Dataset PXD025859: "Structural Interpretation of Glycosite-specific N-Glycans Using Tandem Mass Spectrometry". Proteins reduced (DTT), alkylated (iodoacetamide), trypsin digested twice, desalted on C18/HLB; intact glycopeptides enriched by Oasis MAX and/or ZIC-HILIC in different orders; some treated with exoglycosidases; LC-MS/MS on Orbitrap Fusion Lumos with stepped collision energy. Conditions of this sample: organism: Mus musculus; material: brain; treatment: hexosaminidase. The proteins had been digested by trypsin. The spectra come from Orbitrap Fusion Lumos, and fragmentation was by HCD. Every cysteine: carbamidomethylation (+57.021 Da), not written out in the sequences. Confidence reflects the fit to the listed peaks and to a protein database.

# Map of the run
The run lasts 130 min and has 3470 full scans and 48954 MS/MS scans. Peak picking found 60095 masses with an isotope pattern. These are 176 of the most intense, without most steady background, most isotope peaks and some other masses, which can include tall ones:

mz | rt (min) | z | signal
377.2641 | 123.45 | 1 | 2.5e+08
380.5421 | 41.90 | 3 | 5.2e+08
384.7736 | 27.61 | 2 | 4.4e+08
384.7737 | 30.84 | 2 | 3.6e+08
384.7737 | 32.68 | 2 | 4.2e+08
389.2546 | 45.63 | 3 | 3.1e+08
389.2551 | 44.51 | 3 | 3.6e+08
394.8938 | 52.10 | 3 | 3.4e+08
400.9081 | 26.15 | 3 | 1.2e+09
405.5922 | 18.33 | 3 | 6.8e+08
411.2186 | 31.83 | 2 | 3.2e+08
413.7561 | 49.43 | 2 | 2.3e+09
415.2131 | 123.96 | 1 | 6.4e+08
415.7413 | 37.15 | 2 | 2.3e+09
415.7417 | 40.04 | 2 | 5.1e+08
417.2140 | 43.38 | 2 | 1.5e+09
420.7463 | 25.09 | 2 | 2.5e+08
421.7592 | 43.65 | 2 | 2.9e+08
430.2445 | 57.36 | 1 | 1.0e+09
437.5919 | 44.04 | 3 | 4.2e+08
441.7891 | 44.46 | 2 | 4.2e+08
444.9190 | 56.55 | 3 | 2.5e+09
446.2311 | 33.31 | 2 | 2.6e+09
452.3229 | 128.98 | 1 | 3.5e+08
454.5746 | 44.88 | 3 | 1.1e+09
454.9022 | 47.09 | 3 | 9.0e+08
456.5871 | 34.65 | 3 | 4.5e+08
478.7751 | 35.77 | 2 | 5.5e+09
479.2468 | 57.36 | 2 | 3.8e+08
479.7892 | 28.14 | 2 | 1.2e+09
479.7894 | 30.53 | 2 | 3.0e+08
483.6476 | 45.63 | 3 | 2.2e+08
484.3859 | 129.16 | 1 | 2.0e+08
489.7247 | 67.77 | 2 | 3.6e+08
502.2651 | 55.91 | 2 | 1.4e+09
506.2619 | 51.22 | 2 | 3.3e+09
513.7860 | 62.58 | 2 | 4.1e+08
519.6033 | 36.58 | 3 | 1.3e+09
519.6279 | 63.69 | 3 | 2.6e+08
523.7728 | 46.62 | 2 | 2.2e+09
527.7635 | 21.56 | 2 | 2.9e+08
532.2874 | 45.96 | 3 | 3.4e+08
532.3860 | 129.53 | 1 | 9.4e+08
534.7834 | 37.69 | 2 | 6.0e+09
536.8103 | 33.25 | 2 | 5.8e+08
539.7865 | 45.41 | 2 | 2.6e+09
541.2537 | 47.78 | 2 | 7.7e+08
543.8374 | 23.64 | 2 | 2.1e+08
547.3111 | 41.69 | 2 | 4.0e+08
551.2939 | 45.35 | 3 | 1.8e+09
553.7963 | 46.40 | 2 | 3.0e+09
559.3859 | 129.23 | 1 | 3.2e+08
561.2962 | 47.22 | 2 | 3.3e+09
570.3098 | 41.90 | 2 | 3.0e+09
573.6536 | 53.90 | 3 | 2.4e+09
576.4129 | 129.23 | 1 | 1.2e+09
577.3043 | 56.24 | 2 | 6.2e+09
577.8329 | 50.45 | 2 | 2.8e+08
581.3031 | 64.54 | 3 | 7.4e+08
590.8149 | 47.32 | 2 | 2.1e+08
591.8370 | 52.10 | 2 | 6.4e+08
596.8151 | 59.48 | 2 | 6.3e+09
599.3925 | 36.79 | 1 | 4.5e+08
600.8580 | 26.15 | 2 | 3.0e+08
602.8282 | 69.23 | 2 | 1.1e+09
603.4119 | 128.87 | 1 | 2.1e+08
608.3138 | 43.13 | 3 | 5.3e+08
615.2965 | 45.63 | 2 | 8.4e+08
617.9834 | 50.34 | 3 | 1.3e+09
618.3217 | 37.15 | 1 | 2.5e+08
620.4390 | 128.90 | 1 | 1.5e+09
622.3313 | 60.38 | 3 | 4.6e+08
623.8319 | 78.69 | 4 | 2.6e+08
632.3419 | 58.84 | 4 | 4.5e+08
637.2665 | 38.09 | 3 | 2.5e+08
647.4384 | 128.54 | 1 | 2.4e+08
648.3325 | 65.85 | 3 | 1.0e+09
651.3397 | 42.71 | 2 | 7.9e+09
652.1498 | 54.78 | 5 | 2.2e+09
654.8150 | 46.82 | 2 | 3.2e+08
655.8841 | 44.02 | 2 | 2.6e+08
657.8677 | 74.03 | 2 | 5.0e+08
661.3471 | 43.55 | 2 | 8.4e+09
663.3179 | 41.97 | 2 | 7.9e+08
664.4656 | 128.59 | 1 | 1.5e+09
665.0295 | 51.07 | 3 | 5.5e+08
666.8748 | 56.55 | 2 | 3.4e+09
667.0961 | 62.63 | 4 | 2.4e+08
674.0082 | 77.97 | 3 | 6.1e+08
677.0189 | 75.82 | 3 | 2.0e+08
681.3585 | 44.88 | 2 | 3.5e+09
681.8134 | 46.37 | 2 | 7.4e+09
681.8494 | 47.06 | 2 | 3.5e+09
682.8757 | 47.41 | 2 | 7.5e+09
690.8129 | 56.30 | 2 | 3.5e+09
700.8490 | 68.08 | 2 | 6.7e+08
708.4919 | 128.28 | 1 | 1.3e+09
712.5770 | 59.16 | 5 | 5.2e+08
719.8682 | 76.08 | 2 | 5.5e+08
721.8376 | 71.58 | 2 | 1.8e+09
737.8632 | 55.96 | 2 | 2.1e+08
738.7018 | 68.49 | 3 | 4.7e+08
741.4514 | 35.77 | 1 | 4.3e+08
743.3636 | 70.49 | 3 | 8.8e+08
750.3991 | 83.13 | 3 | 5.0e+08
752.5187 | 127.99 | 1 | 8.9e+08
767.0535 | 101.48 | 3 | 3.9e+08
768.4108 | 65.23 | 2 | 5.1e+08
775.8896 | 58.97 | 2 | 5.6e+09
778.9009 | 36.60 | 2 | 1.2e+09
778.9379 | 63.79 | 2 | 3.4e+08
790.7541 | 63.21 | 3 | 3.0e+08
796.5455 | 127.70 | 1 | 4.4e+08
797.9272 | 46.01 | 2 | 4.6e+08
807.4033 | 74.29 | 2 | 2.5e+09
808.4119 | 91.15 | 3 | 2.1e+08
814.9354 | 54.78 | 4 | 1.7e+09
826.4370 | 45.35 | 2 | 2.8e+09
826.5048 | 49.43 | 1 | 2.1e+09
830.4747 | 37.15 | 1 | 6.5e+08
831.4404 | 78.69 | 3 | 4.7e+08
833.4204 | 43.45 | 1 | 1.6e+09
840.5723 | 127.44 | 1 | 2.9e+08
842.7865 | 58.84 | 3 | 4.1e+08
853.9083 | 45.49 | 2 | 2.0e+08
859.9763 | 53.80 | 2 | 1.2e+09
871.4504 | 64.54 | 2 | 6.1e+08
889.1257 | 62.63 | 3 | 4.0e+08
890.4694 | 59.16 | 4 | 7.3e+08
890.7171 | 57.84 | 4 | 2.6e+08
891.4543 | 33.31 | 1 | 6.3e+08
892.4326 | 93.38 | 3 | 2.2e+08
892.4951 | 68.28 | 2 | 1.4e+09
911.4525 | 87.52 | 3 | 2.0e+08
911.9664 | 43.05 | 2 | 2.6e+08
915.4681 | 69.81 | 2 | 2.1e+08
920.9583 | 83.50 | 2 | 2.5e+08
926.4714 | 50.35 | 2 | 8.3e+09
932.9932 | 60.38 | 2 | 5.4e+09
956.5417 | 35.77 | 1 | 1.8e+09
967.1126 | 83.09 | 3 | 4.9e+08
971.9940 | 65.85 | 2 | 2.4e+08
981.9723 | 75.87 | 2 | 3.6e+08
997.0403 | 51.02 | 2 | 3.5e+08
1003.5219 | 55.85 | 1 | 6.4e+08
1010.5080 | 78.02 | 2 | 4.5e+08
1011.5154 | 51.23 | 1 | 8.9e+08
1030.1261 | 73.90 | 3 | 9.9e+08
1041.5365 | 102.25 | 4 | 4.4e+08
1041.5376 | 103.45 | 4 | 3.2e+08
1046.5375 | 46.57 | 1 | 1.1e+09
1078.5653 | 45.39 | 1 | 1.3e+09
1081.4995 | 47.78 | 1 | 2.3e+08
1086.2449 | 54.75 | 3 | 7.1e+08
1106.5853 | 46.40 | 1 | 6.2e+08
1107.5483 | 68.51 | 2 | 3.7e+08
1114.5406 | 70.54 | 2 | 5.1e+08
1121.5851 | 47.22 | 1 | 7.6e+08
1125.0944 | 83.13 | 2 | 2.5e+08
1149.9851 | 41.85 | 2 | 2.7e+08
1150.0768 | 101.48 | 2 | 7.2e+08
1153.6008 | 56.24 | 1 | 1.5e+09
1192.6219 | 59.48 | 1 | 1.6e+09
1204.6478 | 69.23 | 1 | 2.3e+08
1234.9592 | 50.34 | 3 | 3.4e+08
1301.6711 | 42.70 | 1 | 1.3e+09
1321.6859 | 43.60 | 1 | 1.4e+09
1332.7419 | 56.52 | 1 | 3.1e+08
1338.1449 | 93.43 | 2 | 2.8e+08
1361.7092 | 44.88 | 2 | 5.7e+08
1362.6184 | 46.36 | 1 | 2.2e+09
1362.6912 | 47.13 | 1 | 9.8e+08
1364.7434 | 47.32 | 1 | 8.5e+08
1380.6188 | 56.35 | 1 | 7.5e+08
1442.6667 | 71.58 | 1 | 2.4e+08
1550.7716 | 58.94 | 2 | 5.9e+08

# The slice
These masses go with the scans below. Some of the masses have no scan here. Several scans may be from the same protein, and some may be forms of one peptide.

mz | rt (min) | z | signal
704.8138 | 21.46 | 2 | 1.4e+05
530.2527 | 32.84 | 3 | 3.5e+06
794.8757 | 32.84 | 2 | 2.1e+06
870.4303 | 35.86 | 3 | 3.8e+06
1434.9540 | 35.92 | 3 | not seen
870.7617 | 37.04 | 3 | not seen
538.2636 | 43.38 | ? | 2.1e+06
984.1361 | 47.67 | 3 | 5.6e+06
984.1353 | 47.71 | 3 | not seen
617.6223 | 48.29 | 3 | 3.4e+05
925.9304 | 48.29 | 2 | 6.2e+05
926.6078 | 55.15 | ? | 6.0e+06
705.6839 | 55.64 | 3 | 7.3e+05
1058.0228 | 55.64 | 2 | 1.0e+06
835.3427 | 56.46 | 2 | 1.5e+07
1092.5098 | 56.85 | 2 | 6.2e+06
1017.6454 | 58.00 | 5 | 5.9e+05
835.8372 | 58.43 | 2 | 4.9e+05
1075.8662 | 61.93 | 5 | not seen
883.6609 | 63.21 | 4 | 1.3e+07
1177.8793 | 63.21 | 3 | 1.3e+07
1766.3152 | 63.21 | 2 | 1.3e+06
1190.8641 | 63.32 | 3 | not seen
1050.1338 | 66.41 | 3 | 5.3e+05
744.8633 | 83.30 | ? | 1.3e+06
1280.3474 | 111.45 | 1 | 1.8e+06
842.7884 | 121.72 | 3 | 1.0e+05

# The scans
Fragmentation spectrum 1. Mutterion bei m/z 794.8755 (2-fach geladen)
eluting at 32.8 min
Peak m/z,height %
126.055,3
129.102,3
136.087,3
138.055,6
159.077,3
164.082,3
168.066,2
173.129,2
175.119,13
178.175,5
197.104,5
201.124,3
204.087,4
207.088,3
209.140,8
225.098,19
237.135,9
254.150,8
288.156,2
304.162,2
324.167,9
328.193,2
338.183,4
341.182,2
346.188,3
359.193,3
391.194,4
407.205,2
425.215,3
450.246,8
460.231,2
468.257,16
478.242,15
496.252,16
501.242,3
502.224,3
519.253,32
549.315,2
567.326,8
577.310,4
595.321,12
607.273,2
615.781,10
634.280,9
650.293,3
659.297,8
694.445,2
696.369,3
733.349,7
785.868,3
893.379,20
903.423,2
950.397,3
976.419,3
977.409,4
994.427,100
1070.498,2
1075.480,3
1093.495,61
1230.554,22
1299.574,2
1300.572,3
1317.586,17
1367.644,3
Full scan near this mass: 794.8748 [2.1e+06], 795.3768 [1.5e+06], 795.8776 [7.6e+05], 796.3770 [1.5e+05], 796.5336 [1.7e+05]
Call: ASISHVTCVDQSER 0.99
Ion assignments: y8 at 994.43 | y9 at 1093.50 | y4 at 519.25 | y10 at 1230.55 | y7 at 893.38 | internal-SH at 225.10 | y11 at 1317.59 | a5 at 468.26 | b5 at 496.25 | b9^2 at 478.24 | y1 at 175.12 | b6 at 595.32 | y10^2 at 615.78 | internal-HV at 237.14 | y5 at 634.28 | internal-SHV at 324.17 | y11^2 at 659.30 | b3-H2O at 254.15 | a6 at 567.33 | internal-HV-CO at 209.14 | y6 at 733.35 | internal-SH-CO at 197.10 | b6-H2O at 577.31 | internal-ISH at 338.18 | y8-NH3 at 977.41 | y3 at 391.19 | internal-SI at 201.12 | precursor-H2O^2 at 785.87 | internal-SH-H2O at 207.09 | b4 at 359.19 | internal-SISH at 425.22 | y9-H2O at 1075.48 | y11-H2O^2 at 650.29 | y4-H2O at 501.24 | b7 at 696.37 | y8-H2O at 976.42 | y11-NH3 at 1300.57 | b2 at 159.08 | y4-NH3 at 502.22 | y11-H2O at 1299.57 | y2 at 304.16 | b10 at 1070.50 | b4-H2O at 341.18 | internal-SIS at 288.16 | internal-SI-CO at 173.13 | y10-NH3^2 at 607.27

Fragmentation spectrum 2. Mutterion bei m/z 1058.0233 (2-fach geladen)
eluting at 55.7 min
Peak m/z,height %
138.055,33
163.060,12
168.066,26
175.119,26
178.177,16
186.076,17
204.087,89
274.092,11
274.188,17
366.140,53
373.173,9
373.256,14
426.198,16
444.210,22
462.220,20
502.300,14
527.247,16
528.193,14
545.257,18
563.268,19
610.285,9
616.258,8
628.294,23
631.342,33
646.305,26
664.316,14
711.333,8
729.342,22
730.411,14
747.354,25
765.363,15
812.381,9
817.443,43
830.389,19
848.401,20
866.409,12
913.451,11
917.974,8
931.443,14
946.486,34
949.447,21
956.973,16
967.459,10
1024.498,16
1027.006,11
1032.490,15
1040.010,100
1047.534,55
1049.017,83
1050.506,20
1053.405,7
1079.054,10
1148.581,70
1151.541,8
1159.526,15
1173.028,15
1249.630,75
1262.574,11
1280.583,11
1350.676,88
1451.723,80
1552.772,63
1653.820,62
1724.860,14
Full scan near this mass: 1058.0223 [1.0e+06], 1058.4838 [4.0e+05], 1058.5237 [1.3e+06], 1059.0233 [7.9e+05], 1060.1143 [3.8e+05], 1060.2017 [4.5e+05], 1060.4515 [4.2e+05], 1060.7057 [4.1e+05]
Call: TTSTATTTTTTTESVEEVVR 0.99
Ion assignments: y12 at 1350.68 | precursor-H2O^2 at 1049.02 | y13 at 1451.72 | y11 at 1249.63 | y10 at 1148.58 | y14 at 1552.77 | y15 at 1653.82 | y9 at 1047.53 | y7 at 817.44 | y8 at 946.49 | y5 at 631.34 | b7-H2O at 646.31 | y1 at 175.12 | b8-H2O at 747.35 | b5-H2O at 444.21 | b10-H2O at 949.45 | b11-H2O at 1050.51 | b9-H2O at 848.40 | b5 at 462.22 | b6 at 563.27 | b6-H2O at 545.26 | y2 at 274.19 | y18^2 at 956.97 | b8 at 765.36 | y6 at 730.41 | y4 at 502.30 | b7 at 664.32 | y16 at 1724.86 | y3 at 373.26 | b9 at 866.41 | b13-H2O at 1280.58 | y17^2 at 913.45 | b10 at 967.46 | b4-H2O at 373.17 | b12-H2O at 1151.54

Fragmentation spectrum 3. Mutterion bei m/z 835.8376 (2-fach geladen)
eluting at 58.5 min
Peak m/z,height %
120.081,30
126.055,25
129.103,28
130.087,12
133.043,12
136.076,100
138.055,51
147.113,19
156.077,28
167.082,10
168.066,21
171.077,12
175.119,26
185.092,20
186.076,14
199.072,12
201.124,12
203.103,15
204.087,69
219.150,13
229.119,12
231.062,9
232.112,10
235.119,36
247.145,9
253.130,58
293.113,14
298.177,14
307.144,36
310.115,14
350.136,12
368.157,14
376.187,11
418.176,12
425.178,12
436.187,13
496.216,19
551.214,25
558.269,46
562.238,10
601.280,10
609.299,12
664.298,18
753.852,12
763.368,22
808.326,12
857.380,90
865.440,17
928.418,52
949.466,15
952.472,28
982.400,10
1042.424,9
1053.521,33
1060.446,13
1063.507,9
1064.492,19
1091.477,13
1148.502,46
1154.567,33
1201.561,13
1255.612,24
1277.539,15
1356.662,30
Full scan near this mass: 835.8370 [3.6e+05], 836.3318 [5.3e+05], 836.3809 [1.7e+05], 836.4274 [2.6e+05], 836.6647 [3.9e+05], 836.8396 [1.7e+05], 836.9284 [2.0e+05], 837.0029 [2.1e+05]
Call: DN(deam)YEGYAPSDGYYR 0.98
Ion assignments: immonium Y at 136.08 | y7 at 857.38 | y8 at 928.42 | y4 at 558.27 | y10 at 1148.50 | y1 at 175.12 | y11 at 1277.54 | y9 at 1091.48 | internal-YEG at 350.14 | b2 at 231.06

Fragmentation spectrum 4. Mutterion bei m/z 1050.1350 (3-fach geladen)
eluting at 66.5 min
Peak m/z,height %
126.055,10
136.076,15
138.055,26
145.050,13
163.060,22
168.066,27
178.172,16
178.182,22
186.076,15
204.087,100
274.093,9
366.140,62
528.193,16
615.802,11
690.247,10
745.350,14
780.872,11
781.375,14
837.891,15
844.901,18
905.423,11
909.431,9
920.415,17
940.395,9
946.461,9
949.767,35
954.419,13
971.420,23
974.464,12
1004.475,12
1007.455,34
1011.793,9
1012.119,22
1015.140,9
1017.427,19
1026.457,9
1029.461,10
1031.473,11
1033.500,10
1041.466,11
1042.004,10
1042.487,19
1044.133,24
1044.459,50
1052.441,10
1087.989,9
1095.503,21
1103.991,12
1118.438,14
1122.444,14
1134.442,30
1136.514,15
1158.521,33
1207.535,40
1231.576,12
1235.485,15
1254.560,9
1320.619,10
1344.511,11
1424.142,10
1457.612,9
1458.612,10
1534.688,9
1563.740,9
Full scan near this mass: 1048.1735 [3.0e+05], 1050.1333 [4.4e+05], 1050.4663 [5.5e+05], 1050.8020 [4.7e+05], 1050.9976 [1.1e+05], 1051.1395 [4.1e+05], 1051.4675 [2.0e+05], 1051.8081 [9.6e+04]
Call: SAPDGGDEETQEQLQDQIAESGSIEEEEK 0.90
Ion assignments: precursor-NH3^3 at 1044.46 | y11 at 1207.54 | y9 at 1007.46 | precursor-H2O^3 at 1044.13 | y19^2 at 1095.50 | y8 at 920.42 | y10 at 1136.51 | b13 at 1344.51 | y18^2 at 1031.47 | b14 M+1 at 1458.61 | y12 at 1320.62 | b14 at 1457.61

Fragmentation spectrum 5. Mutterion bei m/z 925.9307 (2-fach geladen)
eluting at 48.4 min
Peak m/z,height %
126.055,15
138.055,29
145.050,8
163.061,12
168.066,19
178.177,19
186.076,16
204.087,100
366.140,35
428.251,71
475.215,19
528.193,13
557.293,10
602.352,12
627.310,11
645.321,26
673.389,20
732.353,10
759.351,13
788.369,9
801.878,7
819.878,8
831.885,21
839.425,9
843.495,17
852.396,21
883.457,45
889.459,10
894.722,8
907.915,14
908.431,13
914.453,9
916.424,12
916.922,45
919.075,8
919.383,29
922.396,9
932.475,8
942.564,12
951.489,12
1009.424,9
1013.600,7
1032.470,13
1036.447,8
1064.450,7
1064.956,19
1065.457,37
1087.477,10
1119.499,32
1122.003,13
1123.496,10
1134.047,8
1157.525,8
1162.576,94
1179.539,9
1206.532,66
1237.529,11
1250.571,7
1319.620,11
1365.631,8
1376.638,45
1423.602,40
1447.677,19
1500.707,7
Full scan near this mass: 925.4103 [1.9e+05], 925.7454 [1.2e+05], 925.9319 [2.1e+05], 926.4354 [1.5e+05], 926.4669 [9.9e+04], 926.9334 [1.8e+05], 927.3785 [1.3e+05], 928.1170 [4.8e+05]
Call: STSQAGLSSLCSDEPPSK 0.99
Ion assignments: y4 at 428.25 | y11 at 1206.53 | y13 at 1376.64 | precursor-H2O^2 at 916.92 | b14 at 1423.60 | y10 at 1119.50 | y8 at 919.38 | b7 at 645.32 | y16^2 at 831.89 | y14 at 1447.68 | b5 at 475.22 | y9 at 1032.47 | y7 at 759.35 | y12 at 1319.62 | b7-H2O at 627.31 | y5 at 557.29 | b8 at 732.35 | y15^2 at 788.37 | b12 at 1179.54 | b10-H2O at 914.45 | b10 at 932.48

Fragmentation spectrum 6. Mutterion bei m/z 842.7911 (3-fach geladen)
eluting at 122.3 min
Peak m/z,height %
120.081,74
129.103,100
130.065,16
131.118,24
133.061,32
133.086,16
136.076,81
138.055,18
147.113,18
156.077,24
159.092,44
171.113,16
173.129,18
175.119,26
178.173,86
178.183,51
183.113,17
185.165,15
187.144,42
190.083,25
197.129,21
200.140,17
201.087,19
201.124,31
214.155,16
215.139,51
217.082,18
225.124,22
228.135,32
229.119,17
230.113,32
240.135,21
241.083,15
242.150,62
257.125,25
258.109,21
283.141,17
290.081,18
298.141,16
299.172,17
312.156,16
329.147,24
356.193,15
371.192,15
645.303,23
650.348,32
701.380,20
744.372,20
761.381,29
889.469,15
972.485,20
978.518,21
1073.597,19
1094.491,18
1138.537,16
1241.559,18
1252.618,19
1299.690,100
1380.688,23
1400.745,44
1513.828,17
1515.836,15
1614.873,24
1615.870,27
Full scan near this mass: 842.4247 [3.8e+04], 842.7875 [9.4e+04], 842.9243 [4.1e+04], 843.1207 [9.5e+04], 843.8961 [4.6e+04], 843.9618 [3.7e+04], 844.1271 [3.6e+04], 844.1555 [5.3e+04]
Call: LDQASLSAQVITELRTLEAENPK 0.60; alternatively another sequence or form 0.40
Ion assignments: y1-H2O at 129.10 | y11 at 1299.69 | y12 at 1400.75 | y11^2 at 650.35 | a2 at 201.12 | y1 at 147.11 | b2 at 229.12 | y13 at 1513.83

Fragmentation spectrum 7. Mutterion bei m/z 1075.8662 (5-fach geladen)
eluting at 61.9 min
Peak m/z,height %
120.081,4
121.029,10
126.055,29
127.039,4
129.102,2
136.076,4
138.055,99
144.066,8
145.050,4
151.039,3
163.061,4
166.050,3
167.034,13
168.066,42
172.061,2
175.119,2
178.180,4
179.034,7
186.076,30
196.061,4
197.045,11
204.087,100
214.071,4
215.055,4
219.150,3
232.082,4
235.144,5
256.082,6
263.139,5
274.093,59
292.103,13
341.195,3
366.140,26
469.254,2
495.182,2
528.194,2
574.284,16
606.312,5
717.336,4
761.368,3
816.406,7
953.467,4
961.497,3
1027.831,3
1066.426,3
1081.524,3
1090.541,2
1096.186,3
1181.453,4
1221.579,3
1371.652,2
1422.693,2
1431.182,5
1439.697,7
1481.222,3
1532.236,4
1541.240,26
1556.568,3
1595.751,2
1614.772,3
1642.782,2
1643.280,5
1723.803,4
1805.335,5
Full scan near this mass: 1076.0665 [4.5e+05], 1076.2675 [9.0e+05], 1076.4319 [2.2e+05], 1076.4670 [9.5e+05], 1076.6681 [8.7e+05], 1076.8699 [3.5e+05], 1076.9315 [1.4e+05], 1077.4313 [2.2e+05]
Call: VFFGEHVHGATINFTMENQIHQHGK with an N-glycan of about 2497 Da, composition not settled 0.90
Ion assignments: HexNAc oxonium at 204.09 | HexNAc fragment oxonium at 138.06 | HexNAc-2H2O oxonium at 168.07 | HexNAc-H2O oxonium at 186.08 | Y1^2 at 1541.24 | HexHexNAc oxonium at 366.14 | HexNAc fragment oxonium at 144.07 | Y0^2 at 1439.70 | b7 at 816.41 | Y2^2 M+1 at 1643.28 | y5 at 606.31 | b8 at 953.47 | b6 at 717.34 | immonium F at 120.08 | Y3^2 at 1723.80 | a2 at 219.15 | Y1^3 at 1027.83 | y3 at 341.20 | b10 at 1081.52 | y10 at 1221.58 | y8 at 961.50 | Y2^2 at 1642.78 | y4 at 469.25 | y1-H2O at 129.10 | Hex2HexNAc oxonium at 528.19 | y9 at 1090.54

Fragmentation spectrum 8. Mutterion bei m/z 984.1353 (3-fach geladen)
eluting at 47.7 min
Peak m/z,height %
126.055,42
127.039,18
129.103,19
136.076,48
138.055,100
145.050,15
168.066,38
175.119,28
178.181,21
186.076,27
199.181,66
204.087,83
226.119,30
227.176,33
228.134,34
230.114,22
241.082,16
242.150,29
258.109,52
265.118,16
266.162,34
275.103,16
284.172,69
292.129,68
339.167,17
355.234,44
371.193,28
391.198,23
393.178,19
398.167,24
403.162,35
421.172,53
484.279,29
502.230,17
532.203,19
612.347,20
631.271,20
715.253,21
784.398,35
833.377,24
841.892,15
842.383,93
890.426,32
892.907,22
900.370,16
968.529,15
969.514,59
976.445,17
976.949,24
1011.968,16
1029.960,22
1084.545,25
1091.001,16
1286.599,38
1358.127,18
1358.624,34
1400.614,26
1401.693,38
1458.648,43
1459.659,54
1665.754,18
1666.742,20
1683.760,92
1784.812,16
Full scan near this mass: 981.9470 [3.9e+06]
Call: ILQEYQVQYTPQGDSDDGKGN(deam)QTVHK isolated at M+1 0.70; alternatively ILQEYQ(deam)VQYTPQGDSDDGKGN(deam)QTVHK 0.10; alternatively ILQEYQVQ(deam)YTPQGDSDDGKGN(deam)QTVHK 0.05
Ion assignments (best match): y16^2 at 842.38 | y16 at 1683.76 | y2 at 284.17 | a2 at 199.18 | y9 at 969.51 | y14 M+1 at 1459.66 | internal-QEY at 421.17 | immonium Y at 136.08 | b3 at 355.23 | y14 at 1458.65 | y12 at 1286.60 | y7 at 784.40 | internal-QEY-H2O at 403.16 | y2-H2O at 266.16 | b2 at 227.18 | b4 at 484.28 | internal-LQE at 371.19 | y10 at 1084.55 | internal-PQGD at 398.17 | y16-H2O^2 at 833.38 | internal-YQV at 391.20 | y17^2 at 892.91 | y19-NH3^2 at 1029.96 | y16-NH3 at 1666.74 | y5 at 612.35 | y1-H2O at 129.10 | internal-QYT at 393.18 | y16-H2O at 1665.75 | y17 at 1784.81

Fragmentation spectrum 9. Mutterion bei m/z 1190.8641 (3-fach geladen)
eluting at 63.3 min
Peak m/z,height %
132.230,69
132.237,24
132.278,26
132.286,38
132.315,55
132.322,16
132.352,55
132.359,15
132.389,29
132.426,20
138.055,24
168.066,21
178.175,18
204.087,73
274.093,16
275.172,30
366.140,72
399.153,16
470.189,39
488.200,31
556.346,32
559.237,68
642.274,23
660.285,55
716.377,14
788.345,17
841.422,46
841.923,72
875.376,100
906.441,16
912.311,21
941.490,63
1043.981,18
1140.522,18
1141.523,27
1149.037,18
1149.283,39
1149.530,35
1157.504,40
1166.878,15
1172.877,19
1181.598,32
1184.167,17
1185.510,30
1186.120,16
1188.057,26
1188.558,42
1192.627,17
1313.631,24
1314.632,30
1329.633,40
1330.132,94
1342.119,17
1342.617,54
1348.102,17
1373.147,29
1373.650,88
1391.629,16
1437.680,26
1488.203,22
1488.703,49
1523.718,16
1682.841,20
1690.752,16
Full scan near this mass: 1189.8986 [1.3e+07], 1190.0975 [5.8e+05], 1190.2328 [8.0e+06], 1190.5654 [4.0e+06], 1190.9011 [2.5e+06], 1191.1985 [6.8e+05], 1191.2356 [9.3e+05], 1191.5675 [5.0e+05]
Call: AESSAATQS(ph)PSVSSSSSGAEPSALGGGGGSPGACPALGAK isolated at M+1 0.40; alternatively AESSAAT(ph)QSPSVSSSSSGAEPSALGGGGGSPGACPALGAK isolated at M+1 0.05; alternatively another sequence or form 0.55
Ion assignments (best match): y20^2 M+1 at 841.92 | y10 at 941.49 | y20^2 at 841.42 | y6 at 556.35 | y16 M+1 at 1314.63 | y3 at 275.17 | y16 at 1313.63 | y7 at 716.38

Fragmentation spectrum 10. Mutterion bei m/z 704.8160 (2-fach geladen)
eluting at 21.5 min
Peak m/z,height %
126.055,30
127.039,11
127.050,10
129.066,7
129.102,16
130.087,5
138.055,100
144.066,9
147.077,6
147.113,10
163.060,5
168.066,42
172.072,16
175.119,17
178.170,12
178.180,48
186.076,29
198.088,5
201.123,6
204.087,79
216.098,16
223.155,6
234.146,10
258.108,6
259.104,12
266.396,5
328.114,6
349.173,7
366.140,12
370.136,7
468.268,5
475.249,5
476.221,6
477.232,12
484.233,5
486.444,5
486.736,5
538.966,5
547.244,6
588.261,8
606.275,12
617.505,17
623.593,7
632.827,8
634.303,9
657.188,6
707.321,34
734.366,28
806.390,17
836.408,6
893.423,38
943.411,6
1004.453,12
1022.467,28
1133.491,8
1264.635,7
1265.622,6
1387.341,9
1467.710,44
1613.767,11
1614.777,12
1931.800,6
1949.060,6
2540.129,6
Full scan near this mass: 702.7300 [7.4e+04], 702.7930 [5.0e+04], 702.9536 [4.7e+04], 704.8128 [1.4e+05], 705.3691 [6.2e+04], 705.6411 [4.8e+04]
Call: GNSQESVTEQDSK 0.99
Ion assignments: y8 at 893.42 | y6 at 707.32 | y9 at 1022.47 | y7 at 806.39 | b2 at 172.07 | y1-H2O at 129.10 | y9-H2O at 1004.45 | b3 at 259.10 | y5 at 606.28 | y4 at 477.23 | y1 at 147.11 | y2 at 234.15 | y5-H2O at 588.26 | y10-NH3 at 1133.49 | b4-NH3 at 370.14 | y3 at 349.17 | y1-NH3 at 130.09

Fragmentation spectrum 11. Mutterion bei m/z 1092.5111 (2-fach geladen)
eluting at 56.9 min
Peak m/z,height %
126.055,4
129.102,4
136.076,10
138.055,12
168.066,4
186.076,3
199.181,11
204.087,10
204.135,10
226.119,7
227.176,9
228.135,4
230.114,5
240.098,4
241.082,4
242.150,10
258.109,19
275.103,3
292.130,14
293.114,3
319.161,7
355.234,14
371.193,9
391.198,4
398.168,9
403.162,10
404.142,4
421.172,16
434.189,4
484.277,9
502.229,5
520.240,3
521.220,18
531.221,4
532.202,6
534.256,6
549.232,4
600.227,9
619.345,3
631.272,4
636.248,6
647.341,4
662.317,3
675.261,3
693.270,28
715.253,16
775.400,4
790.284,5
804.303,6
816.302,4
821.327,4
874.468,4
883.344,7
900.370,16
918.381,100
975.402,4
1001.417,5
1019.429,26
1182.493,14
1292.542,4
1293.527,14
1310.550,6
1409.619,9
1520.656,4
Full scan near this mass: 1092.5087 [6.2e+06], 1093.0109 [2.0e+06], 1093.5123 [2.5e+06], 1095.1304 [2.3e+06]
Call: ILQEYQVQYTPQGDSDDGK 0.99
Ion assignments: y9 at 918.38 | y7 at 693.27 | y10 at 1019.43 | internal-QE at 258.11 | y5 at 521.22 | internal-QEY at 421.17 | y9-H2O at 900.37 | internal-YQ at 292.13 | y12-NH3 at 1293.53 | y11 at 1182.49 | b3 at 355.23 | a2 at 199.18 | internal-LQ at 242.15 | internal-QEY-H2O at 403.16 | y2 at 204.14 | immonium Y at 136.08 | internal-PQGDSD at 600.23 | y13 at 1409.62 | b2 at 227.18 | internal-LQE at 371.19 | internal-PQGD at 398.17 | b4 at 484.28 | internal-PQ at 226.12 | y3 at 319.16 | internal-LQEY at 534.26 | y12 at 1310.55 | y6 at 636.25 | y8-NH3 at 804.30 | y10-H2O at 1001.42 | internal-QE-CO at 230.11 | internal-QV at 228.14 | b5 at 647.34 | y12-H2O at 1292.54 | b6 at 775.40 | y1-H2O at 129.10 | y4 at 434.19 | internal-YQV at 391.20 | internal-QEYQ at 549.23 | y14-NH3 at 1520.66 | y8 at 821.33 | b7 at 874.47 | internal-QE-H2O at 240.10 | internal-EY-H2O at 275.10 | y7-H2O at 675.26 | a5 at 619.35 | internal-EY at 293.11 | internal-EYQV at 520.24

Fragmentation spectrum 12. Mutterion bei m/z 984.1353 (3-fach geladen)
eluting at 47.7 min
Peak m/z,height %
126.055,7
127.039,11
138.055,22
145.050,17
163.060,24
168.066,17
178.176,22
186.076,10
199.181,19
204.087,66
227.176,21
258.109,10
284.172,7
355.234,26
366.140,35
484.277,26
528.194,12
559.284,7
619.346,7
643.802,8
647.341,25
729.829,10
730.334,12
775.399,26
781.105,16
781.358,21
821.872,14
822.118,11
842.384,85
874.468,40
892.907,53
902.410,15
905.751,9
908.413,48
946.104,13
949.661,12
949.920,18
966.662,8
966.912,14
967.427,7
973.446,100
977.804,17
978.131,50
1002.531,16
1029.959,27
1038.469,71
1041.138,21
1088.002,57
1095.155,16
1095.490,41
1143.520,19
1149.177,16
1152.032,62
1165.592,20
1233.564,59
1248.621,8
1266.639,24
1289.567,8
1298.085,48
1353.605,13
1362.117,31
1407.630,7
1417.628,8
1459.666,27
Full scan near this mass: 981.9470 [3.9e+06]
Call: ILQEYQVQYTPQGDSDDGKGN(deam)QTVHK isolated at M+1 0.90
Ion assignments: y16^2 at 842.38 | y19^2 at 1038.47 | y21^2 at 1152.03 | b22^2 at 1233.56 | y20^2 at 1088.00 | y17^2 at 892.91 | precursor-NH3^3 at 978.13 | y24^3 at 908.41 | y23^2 at 1298.09 | b7 at 874.47 | y24^2 at 1362.12 | y19-NH3^2 at 1029.96 | b6 at 775.40 | b4 at 484.28 | b3 at 355.23 | b5 at 647.34 | b10 at 1266.64 | b2 at 227.18 | b9 at 1165.59 | a2 at 199.18 | y21-NH3^2 at 1143.52 | precursor-H2O^3 at 977.80 | b8 at 1002.53 | y25^3 at 946.10 | y24-NH3^2 at 1353.61 | y14^2 M+1 at 730.33 | y14^2 at 729.83 | internal-QE at 258.11 | y12^2 at 643.80 | b10-H2O at 1248.62 | y23-NH3^2 at 1289.57 | a5 at 619.35 | y2 at 284.17

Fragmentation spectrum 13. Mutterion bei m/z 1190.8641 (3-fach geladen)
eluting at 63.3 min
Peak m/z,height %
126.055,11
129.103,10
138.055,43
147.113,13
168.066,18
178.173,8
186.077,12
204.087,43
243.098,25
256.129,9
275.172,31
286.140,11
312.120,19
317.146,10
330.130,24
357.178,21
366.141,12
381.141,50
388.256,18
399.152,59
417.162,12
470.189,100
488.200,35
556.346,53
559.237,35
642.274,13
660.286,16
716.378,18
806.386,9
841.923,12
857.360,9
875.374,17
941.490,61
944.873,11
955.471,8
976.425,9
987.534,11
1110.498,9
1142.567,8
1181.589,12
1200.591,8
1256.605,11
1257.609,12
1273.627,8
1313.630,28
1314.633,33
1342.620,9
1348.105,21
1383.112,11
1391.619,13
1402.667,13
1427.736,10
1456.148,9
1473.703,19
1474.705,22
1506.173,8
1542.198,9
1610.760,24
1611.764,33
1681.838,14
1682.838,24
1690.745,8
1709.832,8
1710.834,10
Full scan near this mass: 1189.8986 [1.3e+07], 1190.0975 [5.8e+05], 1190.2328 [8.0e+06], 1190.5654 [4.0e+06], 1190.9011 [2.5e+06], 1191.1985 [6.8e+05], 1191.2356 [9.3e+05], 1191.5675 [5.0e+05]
Call: AESSAATQS(ph)PSVSSSSSGAEPSALGGGGGSPGACPALGAK isolated at M+1 0.45; alternatively AESS(ph)AATQSPSVSSSSSGAEPSALGGGGGSPGACPALGAK isolated at M+1 0.15; alternatively AESSAAT(ph)QSPSVSSSSSGAEPSALGGGGGSPGACPALGAK isolated at M+1 0.10; alternatively AES(ph)SAATQSPSVSSSSSGAEPSALGGGGGSPGACPALGAK isolated at M+1 0.05; alternatively another sequence or form 0.25
Ion assignments (best match): y10 at 941.49 | y6 at 556.35 | y16 M+1 at 1314.63 | y3 at 275.17 | y16 at 1313.63 | y20 M+1 at 1682.84 | y7 at 716.38 | y4 at 388.26 | y20 at 1681.84 | y1 at 147.11 | y15 M+1 at 1257.61 | y15 at 1256.61 | internal-SSAA at 317.15 | y1-H2O at 129.10 | internal-PSA at 256.13 | y13 at 1142.57

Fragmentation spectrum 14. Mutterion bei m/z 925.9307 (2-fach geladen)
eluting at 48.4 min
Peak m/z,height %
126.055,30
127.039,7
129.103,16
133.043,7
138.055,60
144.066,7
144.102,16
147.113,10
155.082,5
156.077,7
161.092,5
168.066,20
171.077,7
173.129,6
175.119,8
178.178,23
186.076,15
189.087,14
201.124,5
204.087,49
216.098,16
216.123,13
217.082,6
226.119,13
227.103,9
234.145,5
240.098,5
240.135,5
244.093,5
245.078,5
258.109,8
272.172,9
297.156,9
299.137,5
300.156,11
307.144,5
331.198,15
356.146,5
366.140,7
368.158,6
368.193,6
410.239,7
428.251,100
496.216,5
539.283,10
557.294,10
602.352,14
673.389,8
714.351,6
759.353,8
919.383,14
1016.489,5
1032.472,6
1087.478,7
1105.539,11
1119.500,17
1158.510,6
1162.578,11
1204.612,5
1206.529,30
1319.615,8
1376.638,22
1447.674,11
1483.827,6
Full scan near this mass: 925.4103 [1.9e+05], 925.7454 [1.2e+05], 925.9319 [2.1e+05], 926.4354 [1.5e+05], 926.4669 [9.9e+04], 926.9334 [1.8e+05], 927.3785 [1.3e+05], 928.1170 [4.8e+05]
The same precursor as scan 5 and at about the same time. Shared peaks include scan 5's y7, y8, y9, y10, y11, y12, y13 and y14.
Call: STSQAGLSSLCSDEPPSK 0.99
Ion assignments: y4 at 428.25 | y11 at 1206.53 | y13 at 1376.64 | y10 at 1119.50 | y1-H2O at 129.10 | y3 at 331.20 | y8 at 919.38 | b2 at 189.09 | y14 at 1447.67 | y5 at 557.29 | y5-H2O at 539.28 | y1 at 147.11 | y7 at 759.35 | y12 at 1319.62 | b3-H2O at 258.11 | y4-H2O at 410.24 | b2-H2O at 171.08 | immonium C(cam) at 133.04 | y9 at 1032.47 | a2 at 161.09 | y2 at 234.15

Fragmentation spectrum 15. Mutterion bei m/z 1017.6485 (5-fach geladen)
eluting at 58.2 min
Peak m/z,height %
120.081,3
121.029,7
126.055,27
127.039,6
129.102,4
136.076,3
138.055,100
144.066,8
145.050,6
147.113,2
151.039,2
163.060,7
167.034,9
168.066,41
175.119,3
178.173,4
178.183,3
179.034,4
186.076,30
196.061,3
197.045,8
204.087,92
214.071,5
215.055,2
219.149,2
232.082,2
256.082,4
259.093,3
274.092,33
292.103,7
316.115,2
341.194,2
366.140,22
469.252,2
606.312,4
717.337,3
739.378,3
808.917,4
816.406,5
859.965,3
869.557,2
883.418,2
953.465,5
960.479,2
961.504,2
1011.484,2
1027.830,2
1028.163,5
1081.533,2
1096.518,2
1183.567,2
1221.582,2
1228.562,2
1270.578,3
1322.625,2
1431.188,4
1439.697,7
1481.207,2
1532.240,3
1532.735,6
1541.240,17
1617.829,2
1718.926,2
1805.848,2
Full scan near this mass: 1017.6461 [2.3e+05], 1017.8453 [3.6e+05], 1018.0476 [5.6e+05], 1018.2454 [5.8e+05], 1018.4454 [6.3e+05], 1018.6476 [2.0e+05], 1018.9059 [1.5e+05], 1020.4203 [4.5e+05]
Call: VFFGEHVHGATINFTMENQIHQHGK carrying about 2206 Da of N-glycan of unsettled composition 0.90
Ion assignments: HexNAc fragment oxonium at 138.06 | HexNAc oxonium at 204.09 | HexNAc-2H2O oxonium at 168.07 | NeuAc-H2O oxonium at 274.09 | HexNAc-H2O oxonium at 186.08 | HexHexNAc oxonium at 366.14 | Y1^2 at 1541.24 | HexNAc fragment oxonium at 144.07 | Y0^2 at 1439.70 | NeuAc oxonium at 292.10 | b7 at 816.41 | Y1^3 M+1 at 1028.16 | b8 at 953.47 | y1-H2O at 129.10 | y5 at 606.31 | b6 at 717.34 | immonium F at 120.08 | y8 at 961.50 | y11 at 1322.63 | y3 at 341.19 | Y1^3 at 1027.83 | y10 at 1221.58 | y4 at 469.25 | y1 at 147.11 | b10 at 1081.53 | a2 at 219.15

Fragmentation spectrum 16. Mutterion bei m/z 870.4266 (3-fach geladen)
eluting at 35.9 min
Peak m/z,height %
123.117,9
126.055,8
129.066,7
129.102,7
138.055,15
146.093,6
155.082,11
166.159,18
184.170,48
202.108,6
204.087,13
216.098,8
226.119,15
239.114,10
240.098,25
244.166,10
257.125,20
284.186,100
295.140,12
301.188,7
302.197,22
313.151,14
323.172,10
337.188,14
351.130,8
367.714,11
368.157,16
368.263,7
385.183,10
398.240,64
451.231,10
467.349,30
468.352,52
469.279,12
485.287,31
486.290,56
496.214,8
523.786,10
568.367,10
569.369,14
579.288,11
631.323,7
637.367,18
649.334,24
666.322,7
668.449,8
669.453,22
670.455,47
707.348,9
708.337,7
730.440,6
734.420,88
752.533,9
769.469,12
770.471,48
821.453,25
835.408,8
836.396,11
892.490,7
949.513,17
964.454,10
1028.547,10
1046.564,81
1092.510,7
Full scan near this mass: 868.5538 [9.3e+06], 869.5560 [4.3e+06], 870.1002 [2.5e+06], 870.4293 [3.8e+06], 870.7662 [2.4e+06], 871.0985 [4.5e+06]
Call: GGTPPQQQQQQQ(deam)QQPGASPPAAPGPK 0.15; alternatively GGTPPQQQQQ(deam)QQQQPGASPPAAPGPK 0.15; alternatively GGTPPQQQQ(deam)QQQQQPGASPPAAPGPK 0.15; alternatively GGTPPQQQQQQ(deam)QQQPGASPPAAPGPK 0.15; alternatively another sequence or form 0.40
Ion assignments (best match): y8 at 734.42 | y12 at 1046.56 | y4 at 398.24 | y9 at 821.45 | y7 at 637.37 | y11 at 949.51 | internal-PGA at 226.12 | internal-PPAA at 337.19 | b4 at 313.15 | y5 at 469.28 | b4-H2O at 295.14 | internal-PPQQQ at 579.29 | y8^2 at 367.71 | internal-QQQ at 385.18 | internal-PPQQ at 451.23 | y2 at 244.17 | y12^2 at 523.79 | internal-PPQ at 323.17 | y12-H2O at 1028.55 | internal-PPQQQQ at 707.35 | b3 at 216.10 | b7 at 666.32 | y10 at 892.49 | y3 at 301.19 | y1-H2O at 129.10

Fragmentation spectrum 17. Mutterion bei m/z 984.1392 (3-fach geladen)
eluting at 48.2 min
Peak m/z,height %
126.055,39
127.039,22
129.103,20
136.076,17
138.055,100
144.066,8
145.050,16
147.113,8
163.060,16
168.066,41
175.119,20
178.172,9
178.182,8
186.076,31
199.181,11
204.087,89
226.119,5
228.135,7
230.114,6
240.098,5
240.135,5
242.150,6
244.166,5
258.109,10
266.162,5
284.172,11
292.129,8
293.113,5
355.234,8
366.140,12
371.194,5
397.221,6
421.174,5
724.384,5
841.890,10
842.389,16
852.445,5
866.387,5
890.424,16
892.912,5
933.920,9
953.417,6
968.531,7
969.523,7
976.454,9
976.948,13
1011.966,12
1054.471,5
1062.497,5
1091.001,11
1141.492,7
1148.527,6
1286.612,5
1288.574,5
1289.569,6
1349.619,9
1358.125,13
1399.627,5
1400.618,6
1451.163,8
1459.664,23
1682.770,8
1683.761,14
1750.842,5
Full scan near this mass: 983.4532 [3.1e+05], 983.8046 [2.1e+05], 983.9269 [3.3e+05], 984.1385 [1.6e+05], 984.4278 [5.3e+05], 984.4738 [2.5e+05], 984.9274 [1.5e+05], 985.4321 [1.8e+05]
Call: ILQEYQVQYTPQ(deam)GDSDDGKGNQTVHK isolated at M+1 0.75; alternatively another sequence or form 0.25
Ion assignments: y1-H2O at 129.10 | immonium Y at 136.08 | y16^2 at 842.39 | y16 at 1683.76 | y2 at 284.17 | a2 at 199.18 | b3 at 355.23 | y1 at 147.11 | y9 at 968.53 | y23-NH3^2 at 1289.57 | y17^2 at 892.91 | y2-H2O at 266.16

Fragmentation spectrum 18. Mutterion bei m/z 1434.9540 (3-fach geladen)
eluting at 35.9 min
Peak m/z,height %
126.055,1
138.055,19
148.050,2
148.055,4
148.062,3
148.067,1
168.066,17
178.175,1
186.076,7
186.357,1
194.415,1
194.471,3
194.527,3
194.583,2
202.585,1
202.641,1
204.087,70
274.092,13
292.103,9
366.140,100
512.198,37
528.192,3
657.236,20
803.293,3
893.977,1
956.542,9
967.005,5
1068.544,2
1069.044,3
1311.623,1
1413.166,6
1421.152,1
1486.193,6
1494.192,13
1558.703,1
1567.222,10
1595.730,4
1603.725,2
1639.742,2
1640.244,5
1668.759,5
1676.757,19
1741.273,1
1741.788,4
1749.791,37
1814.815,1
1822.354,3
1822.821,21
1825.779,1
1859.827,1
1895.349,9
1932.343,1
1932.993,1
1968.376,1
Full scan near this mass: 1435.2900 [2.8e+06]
Call: AMQECM(ox)QKYPDLYPQDEEEEEEAKPVEPVEETADTK isolated at M+1 0.15; alternatively AM(ox)QECMQKYPDLYPQDEEEEEEAKPVEPVEETADTK isolated at M+1 0.10; alternatively AMQECM(ox)Q(deam)KYPDLYPQDEEEEEEAKPVEPVEETADTK 0.10; alternatively AMQ(deam)ECM(ox)QKYPDLYPQDEEEEEEAKPVEPVEETADTK 0.10; alternatively another sequence or form 0.55
Ion assignments (best match): b8^2 at 512.20 | y28^2 at 1640.24 | y27^2 at 1558.70

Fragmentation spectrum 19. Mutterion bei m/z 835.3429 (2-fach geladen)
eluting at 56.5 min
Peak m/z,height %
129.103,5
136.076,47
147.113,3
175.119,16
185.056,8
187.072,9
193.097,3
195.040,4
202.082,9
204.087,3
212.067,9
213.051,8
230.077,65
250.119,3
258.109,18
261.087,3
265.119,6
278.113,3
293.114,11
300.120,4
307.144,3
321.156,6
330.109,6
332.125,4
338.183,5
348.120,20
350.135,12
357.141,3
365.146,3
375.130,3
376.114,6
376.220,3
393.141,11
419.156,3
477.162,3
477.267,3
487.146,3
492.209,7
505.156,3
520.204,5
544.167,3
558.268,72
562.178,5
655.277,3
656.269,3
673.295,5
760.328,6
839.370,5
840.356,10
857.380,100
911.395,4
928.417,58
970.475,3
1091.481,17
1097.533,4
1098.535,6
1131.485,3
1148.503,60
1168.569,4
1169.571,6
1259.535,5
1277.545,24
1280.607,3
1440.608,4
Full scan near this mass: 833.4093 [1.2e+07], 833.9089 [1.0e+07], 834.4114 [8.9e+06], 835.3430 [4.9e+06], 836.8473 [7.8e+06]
Relative to scan 3, the neutral mass is about 0.99 Da lighter. The peaks in common include scan 3's y1, y4, y7, y8, y9, y10 and y11. Moved by the same mass: scan 3's b2 to 230.08.
Call: DNYEGYAPSDGYYR 0.99
Ion assignments: y7 at 857.38 | y4 at 558.27 | b2 at 230.08 | y10 at 1148.50 | y8 at 928.42 | immonium Y at 136.08 | y11 at 1277.55 | y9 at 1091.48 | y1 at 175.12 | internal-YEG at 350.14 | b3 at 393.14 | internal-YE at 293.11 | y7-NH3 at 840.36 | a2 at 202.08 | internal-EG at 187.07 | b2-H2O at 212.07 | b2-NH3 at 213.05 | y2-NH3 at 321.16 | internal-YE-CO at 265.12 | y6 at 760.33 | b3-NH3 at 376.11 | y11-H2O at 1259.54 | internal-PSDGY at 520.20 | b5-NH3 at 562.18 | y7-H2O at 839.37 | y2 at 338.18 | y5 at 673.30 | internal-PSD at 300.12 | y8-NH3 at 911.40 | internal-YEG-H2O at 332.13 | y12 at 1440.61 | internal-NY-CO at 250.12 | a3 at 365.15 | b4-NH3 at 505.16 | y5-NH3 at 656.27 | internal-NY at 278.11 | internal-PSDG at 357.14 | y10-NH3 at 1131.49 | b3-H2O at 375.13

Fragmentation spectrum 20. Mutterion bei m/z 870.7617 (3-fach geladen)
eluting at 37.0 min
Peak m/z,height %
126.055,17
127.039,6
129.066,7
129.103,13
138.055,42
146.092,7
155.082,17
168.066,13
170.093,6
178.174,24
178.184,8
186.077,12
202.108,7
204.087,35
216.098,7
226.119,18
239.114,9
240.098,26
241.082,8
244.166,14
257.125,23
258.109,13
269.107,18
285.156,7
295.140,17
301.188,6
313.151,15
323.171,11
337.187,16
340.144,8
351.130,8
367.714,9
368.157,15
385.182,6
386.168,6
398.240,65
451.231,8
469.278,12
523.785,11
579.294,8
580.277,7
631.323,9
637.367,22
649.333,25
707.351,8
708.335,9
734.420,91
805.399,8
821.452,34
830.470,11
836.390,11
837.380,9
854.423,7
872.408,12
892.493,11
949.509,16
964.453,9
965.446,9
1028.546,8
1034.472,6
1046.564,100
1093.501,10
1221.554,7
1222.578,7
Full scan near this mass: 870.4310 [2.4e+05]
Call: unidentified

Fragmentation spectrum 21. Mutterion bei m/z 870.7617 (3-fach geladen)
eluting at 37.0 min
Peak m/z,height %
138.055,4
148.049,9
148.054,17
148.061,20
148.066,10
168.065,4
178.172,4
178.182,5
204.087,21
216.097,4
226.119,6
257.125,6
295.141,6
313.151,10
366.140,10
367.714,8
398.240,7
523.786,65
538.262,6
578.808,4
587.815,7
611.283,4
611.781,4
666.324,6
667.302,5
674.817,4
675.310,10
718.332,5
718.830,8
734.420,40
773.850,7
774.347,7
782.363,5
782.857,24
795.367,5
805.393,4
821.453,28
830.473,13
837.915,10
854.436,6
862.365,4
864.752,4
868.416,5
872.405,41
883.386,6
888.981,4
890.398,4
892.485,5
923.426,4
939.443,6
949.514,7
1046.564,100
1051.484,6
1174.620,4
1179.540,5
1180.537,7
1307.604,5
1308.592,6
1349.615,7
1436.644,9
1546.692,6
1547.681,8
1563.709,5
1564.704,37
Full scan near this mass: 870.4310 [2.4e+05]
Call: GGTPPQQQ(deam)QQQQQQPGASPPAAPGPK isolated at M+1 0.20; alternatively GGTPPQQQ(deam)QQQQ(deam)QQPGASPPAAPGPK 0.15; alternatively GGTPPQQ(deam)QQQQQ(deam)QQPGASPPAAPGPK 0.15; alternatively GGTPPQQQ(deam)QQQQQ(deam)QPGASPPAAPGPK 0.10; alternatively another sequence or form 0.40
Ion assignments (best match): y12 at 1046.56 | y12^2 at 523.79 | y8 at 734.42 | b14 M+1 at 1564.70 | y9 at 821.45 | b4 at 313.15 | y8^2 at 367.71 | b11 M+1 at 1180.54 | y13^2 at 587.82 | y11 at 949.51 | y4 at 398.24 | b10 at 1051.48 | b14-NH3 at 1546.69 | internal-PQ at 226.12 | internal-QQ at 257.13 | b7 at 666.32 | b4-H2O at 295.14 | b6 at 538.26 | b12 at 1307.60 | y10 at 892.49 | b14 at 1563.71 | b11 at 1179.54 | b8 at 795.37 | b3 at 216.10 | b9 at 923.43 | precursor-NH3^3 at 864.75 | y13-H2O^2 at 578.81 | y13 at 1174.62 | internal-PQQQ(deam)Q at 611.28

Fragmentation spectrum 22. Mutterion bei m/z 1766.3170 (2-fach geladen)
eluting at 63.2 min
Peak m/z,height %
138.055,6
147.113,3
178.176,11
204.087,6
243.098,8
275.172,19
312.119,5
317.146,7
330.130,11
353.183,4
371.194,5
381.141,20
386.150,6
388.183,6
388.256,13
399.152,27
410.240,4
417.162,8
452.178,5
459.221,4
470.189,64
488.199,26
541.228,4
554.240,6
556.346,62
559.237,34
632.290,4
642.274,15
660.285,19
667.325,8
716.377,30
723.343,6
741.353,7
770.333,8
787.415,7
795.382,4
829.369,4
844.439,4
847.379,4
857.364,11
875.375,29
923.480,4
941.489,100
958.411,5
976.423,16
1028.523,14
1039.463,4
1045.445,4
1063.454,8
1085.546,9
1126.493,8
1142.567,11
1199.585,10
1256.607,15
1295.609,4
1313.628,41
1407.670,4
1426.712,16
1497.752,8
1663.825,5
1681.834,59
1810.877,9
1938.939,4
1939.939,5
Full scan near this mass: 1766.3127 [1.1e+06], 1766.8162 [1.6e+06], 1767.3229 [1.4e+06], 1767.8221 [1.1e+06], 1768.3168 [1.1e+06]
Call: (ac)-AESSAATQSPSVSSSSSGAEPSALGGGGGSPGACPALGAK 0.99
Ion assignments: y10 at 941.49 | b5-H2O at 470.19 | y6 at 556.35 | y20 at 1681.83 | y16 at 1313.63 | b6 at 559.24 | y7 at 716.38 | b9 at 875.38 | b4-H2O at 399.15 | b5 at 488.20 | y3 at 275.17 | b7 at 660.29 | y17 at 1426.71 | b7-H2O at 642.27 | y15 at 1256.61 | y11 at 1028.52 | y4 at 388.26 | b9-H2O at 857.36 | y13 at 1142.57 | b3 at 330.13 | y14 at 1199.59 | y21 at 1810.88 | y12 at 1085.55 | y18 at 1497.75 | b4 at 417.16 | b2 at 243.10 | b8-H2O at 770.33 | internal-TQS at 317.15 | y8 at 787.42 | internal-PGAC at 386.15 | internal-ATQS at 388.18 | internal-PGACPA at 554.24 | b3-H2O at 312.12 | y23 M+1 at 1939.94 | y20-H2O at 1663.83 | internal-SPSV at 371.19 | a9 at 847.38 | y9 at 844.44 | y23 at 1938.94 | y16-H2O at 1295.61 | b6-H2O at 541.23 | internal-PALGA at 410.24 | a7 at 632.29 | y1 at 147.11

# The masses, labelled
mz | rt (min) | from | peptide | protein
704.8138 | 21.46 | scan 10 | GNSQESVTEQDSK | Immunoglobulin kappa light chain (P0DOX7) (or a close relative)
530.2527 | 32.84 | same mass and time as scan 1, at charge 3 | ASISHVTCVDQSER | C2cd2l
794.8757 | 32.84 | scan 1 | ASISHVTCVDQSER | C2cd2l
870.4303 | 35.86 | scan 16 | GGTPPQQQQQQQ(deam)QQPGASPPAAPGPK (only a guess) | Gls, if the peptide is right
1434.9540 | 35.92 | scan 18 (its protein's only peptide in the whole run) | AMQECM(ox)QKYPDLYPQDEEEEEEAKPVEPVEETADTK isolated at M+1 (only a guess) | Chchd4, if the peptide is right (rests on one peptide)
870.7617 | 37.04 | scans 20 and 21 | GGTPPQQQ(deam)QQQQQQPGASPPAAPGPK isolated at M+1 (only a guess) | Gls, if the peptide is right
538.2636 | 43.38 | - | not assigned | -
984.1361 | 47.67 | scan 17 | ILQEYQVQYTPQ(deam)GDSDDGKGNQTVHK isolated at M+1 (uncertain) | Gls, if the peptide is right
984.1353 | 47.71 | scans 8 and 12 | ILQEYQVQYTPQGDSDDGKGN(deam)QTVHK isolated at M+1 | Gls
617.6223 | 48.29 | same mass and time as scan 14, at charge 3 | STSQAGLSSLCSDEPPSK | Rtn3
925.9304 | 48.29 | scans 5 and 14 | STSQAGLSSLCSDEPPSK | Rtn3
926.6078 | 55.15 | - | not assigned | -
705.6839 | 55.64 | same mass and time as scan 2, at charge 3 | TTSTATTTTTTTESVEEVVR | App
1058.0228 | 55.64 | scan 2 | TTSTATTTTTTTESVEEVVR | App
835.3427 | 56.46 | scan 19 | DNYEGYAPSDGYYR | Sv2b
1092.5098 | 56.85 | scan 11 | ILQEYQVQYTPQGDSDDGK | Gls
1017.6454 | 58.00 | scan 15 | VFFGEHVHGATINFTMENQIHQHGK with an N-glycan of about 2206 Da, composition not settled | Sv2b
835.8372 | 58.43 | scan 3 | DN(deam)YEGYAPSDGYYR | Sv2b
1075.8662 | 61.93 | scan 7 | VFFGEHVHGATINFTMENQIHQHGK with an N-glycan of about 2497 Da, composition not settled | Sv2b
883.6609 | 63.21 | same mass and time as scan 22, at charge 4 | (ac)-AESSAATQSPSVSSSSSGAEPSALGGGGGSPGACPALGAK | Rtn3
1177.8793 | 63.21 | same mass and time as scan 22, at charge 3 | (ac)-AESSAATQSPSVSSSSSGAEPSALGGGGGSPGACPALGAK | Rtn3
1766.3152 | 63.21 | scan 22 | (ac)-AESSAATQSPSVSSSSSGAEPSALGGGGGSPGACPALGAK | Rtn3
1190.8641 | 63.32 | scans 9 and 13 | AESSAATQS(ph)PSVSSSSSGAEPSALGGGGGSPGACPALGAK isolated at M+1 (only a guess) | Rtn3, if the peptide is right
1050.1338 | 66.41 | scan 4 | SAPDGGDEETQEQLQDQIAESGSIEEEEK | Wdfy3
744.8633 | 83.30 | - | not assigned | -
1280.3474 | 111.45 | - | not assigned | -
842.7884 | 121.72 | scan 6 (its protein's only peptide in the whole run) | LDQASLSAQVITELRTLEAENPK (uncertain) | NLR family, pyrin domain containing 1B, CAST/EiJ specific, allele 3 (A0A1G5SJ67), if the peptide is right (rests on one peptide)

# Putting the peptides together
- Scans 3, 7, 15 and 19: 2 peptides of Synaptic vesicle glycoprotein 2B (Sv2b, Q8BG39). These scans cover residues 8-21 and 429-453 of its 683 residues.
- Scans 5, 14 and 22: 2 peptides of Reticulon-3 (Rtn3, Q9ES97). These scans cover residues 2-41 and 64-81 of its 964 residues. Scans 9 and 13 may belong here too.
- Scans 8, 11 and 12: 2 peptides of Glutaminase kidney isoform, mitochondrial (Gls, D3Z7P3). These scans cover residues 643-668 of its 674 residues. Scans 16, 17 and 21 may belong here too.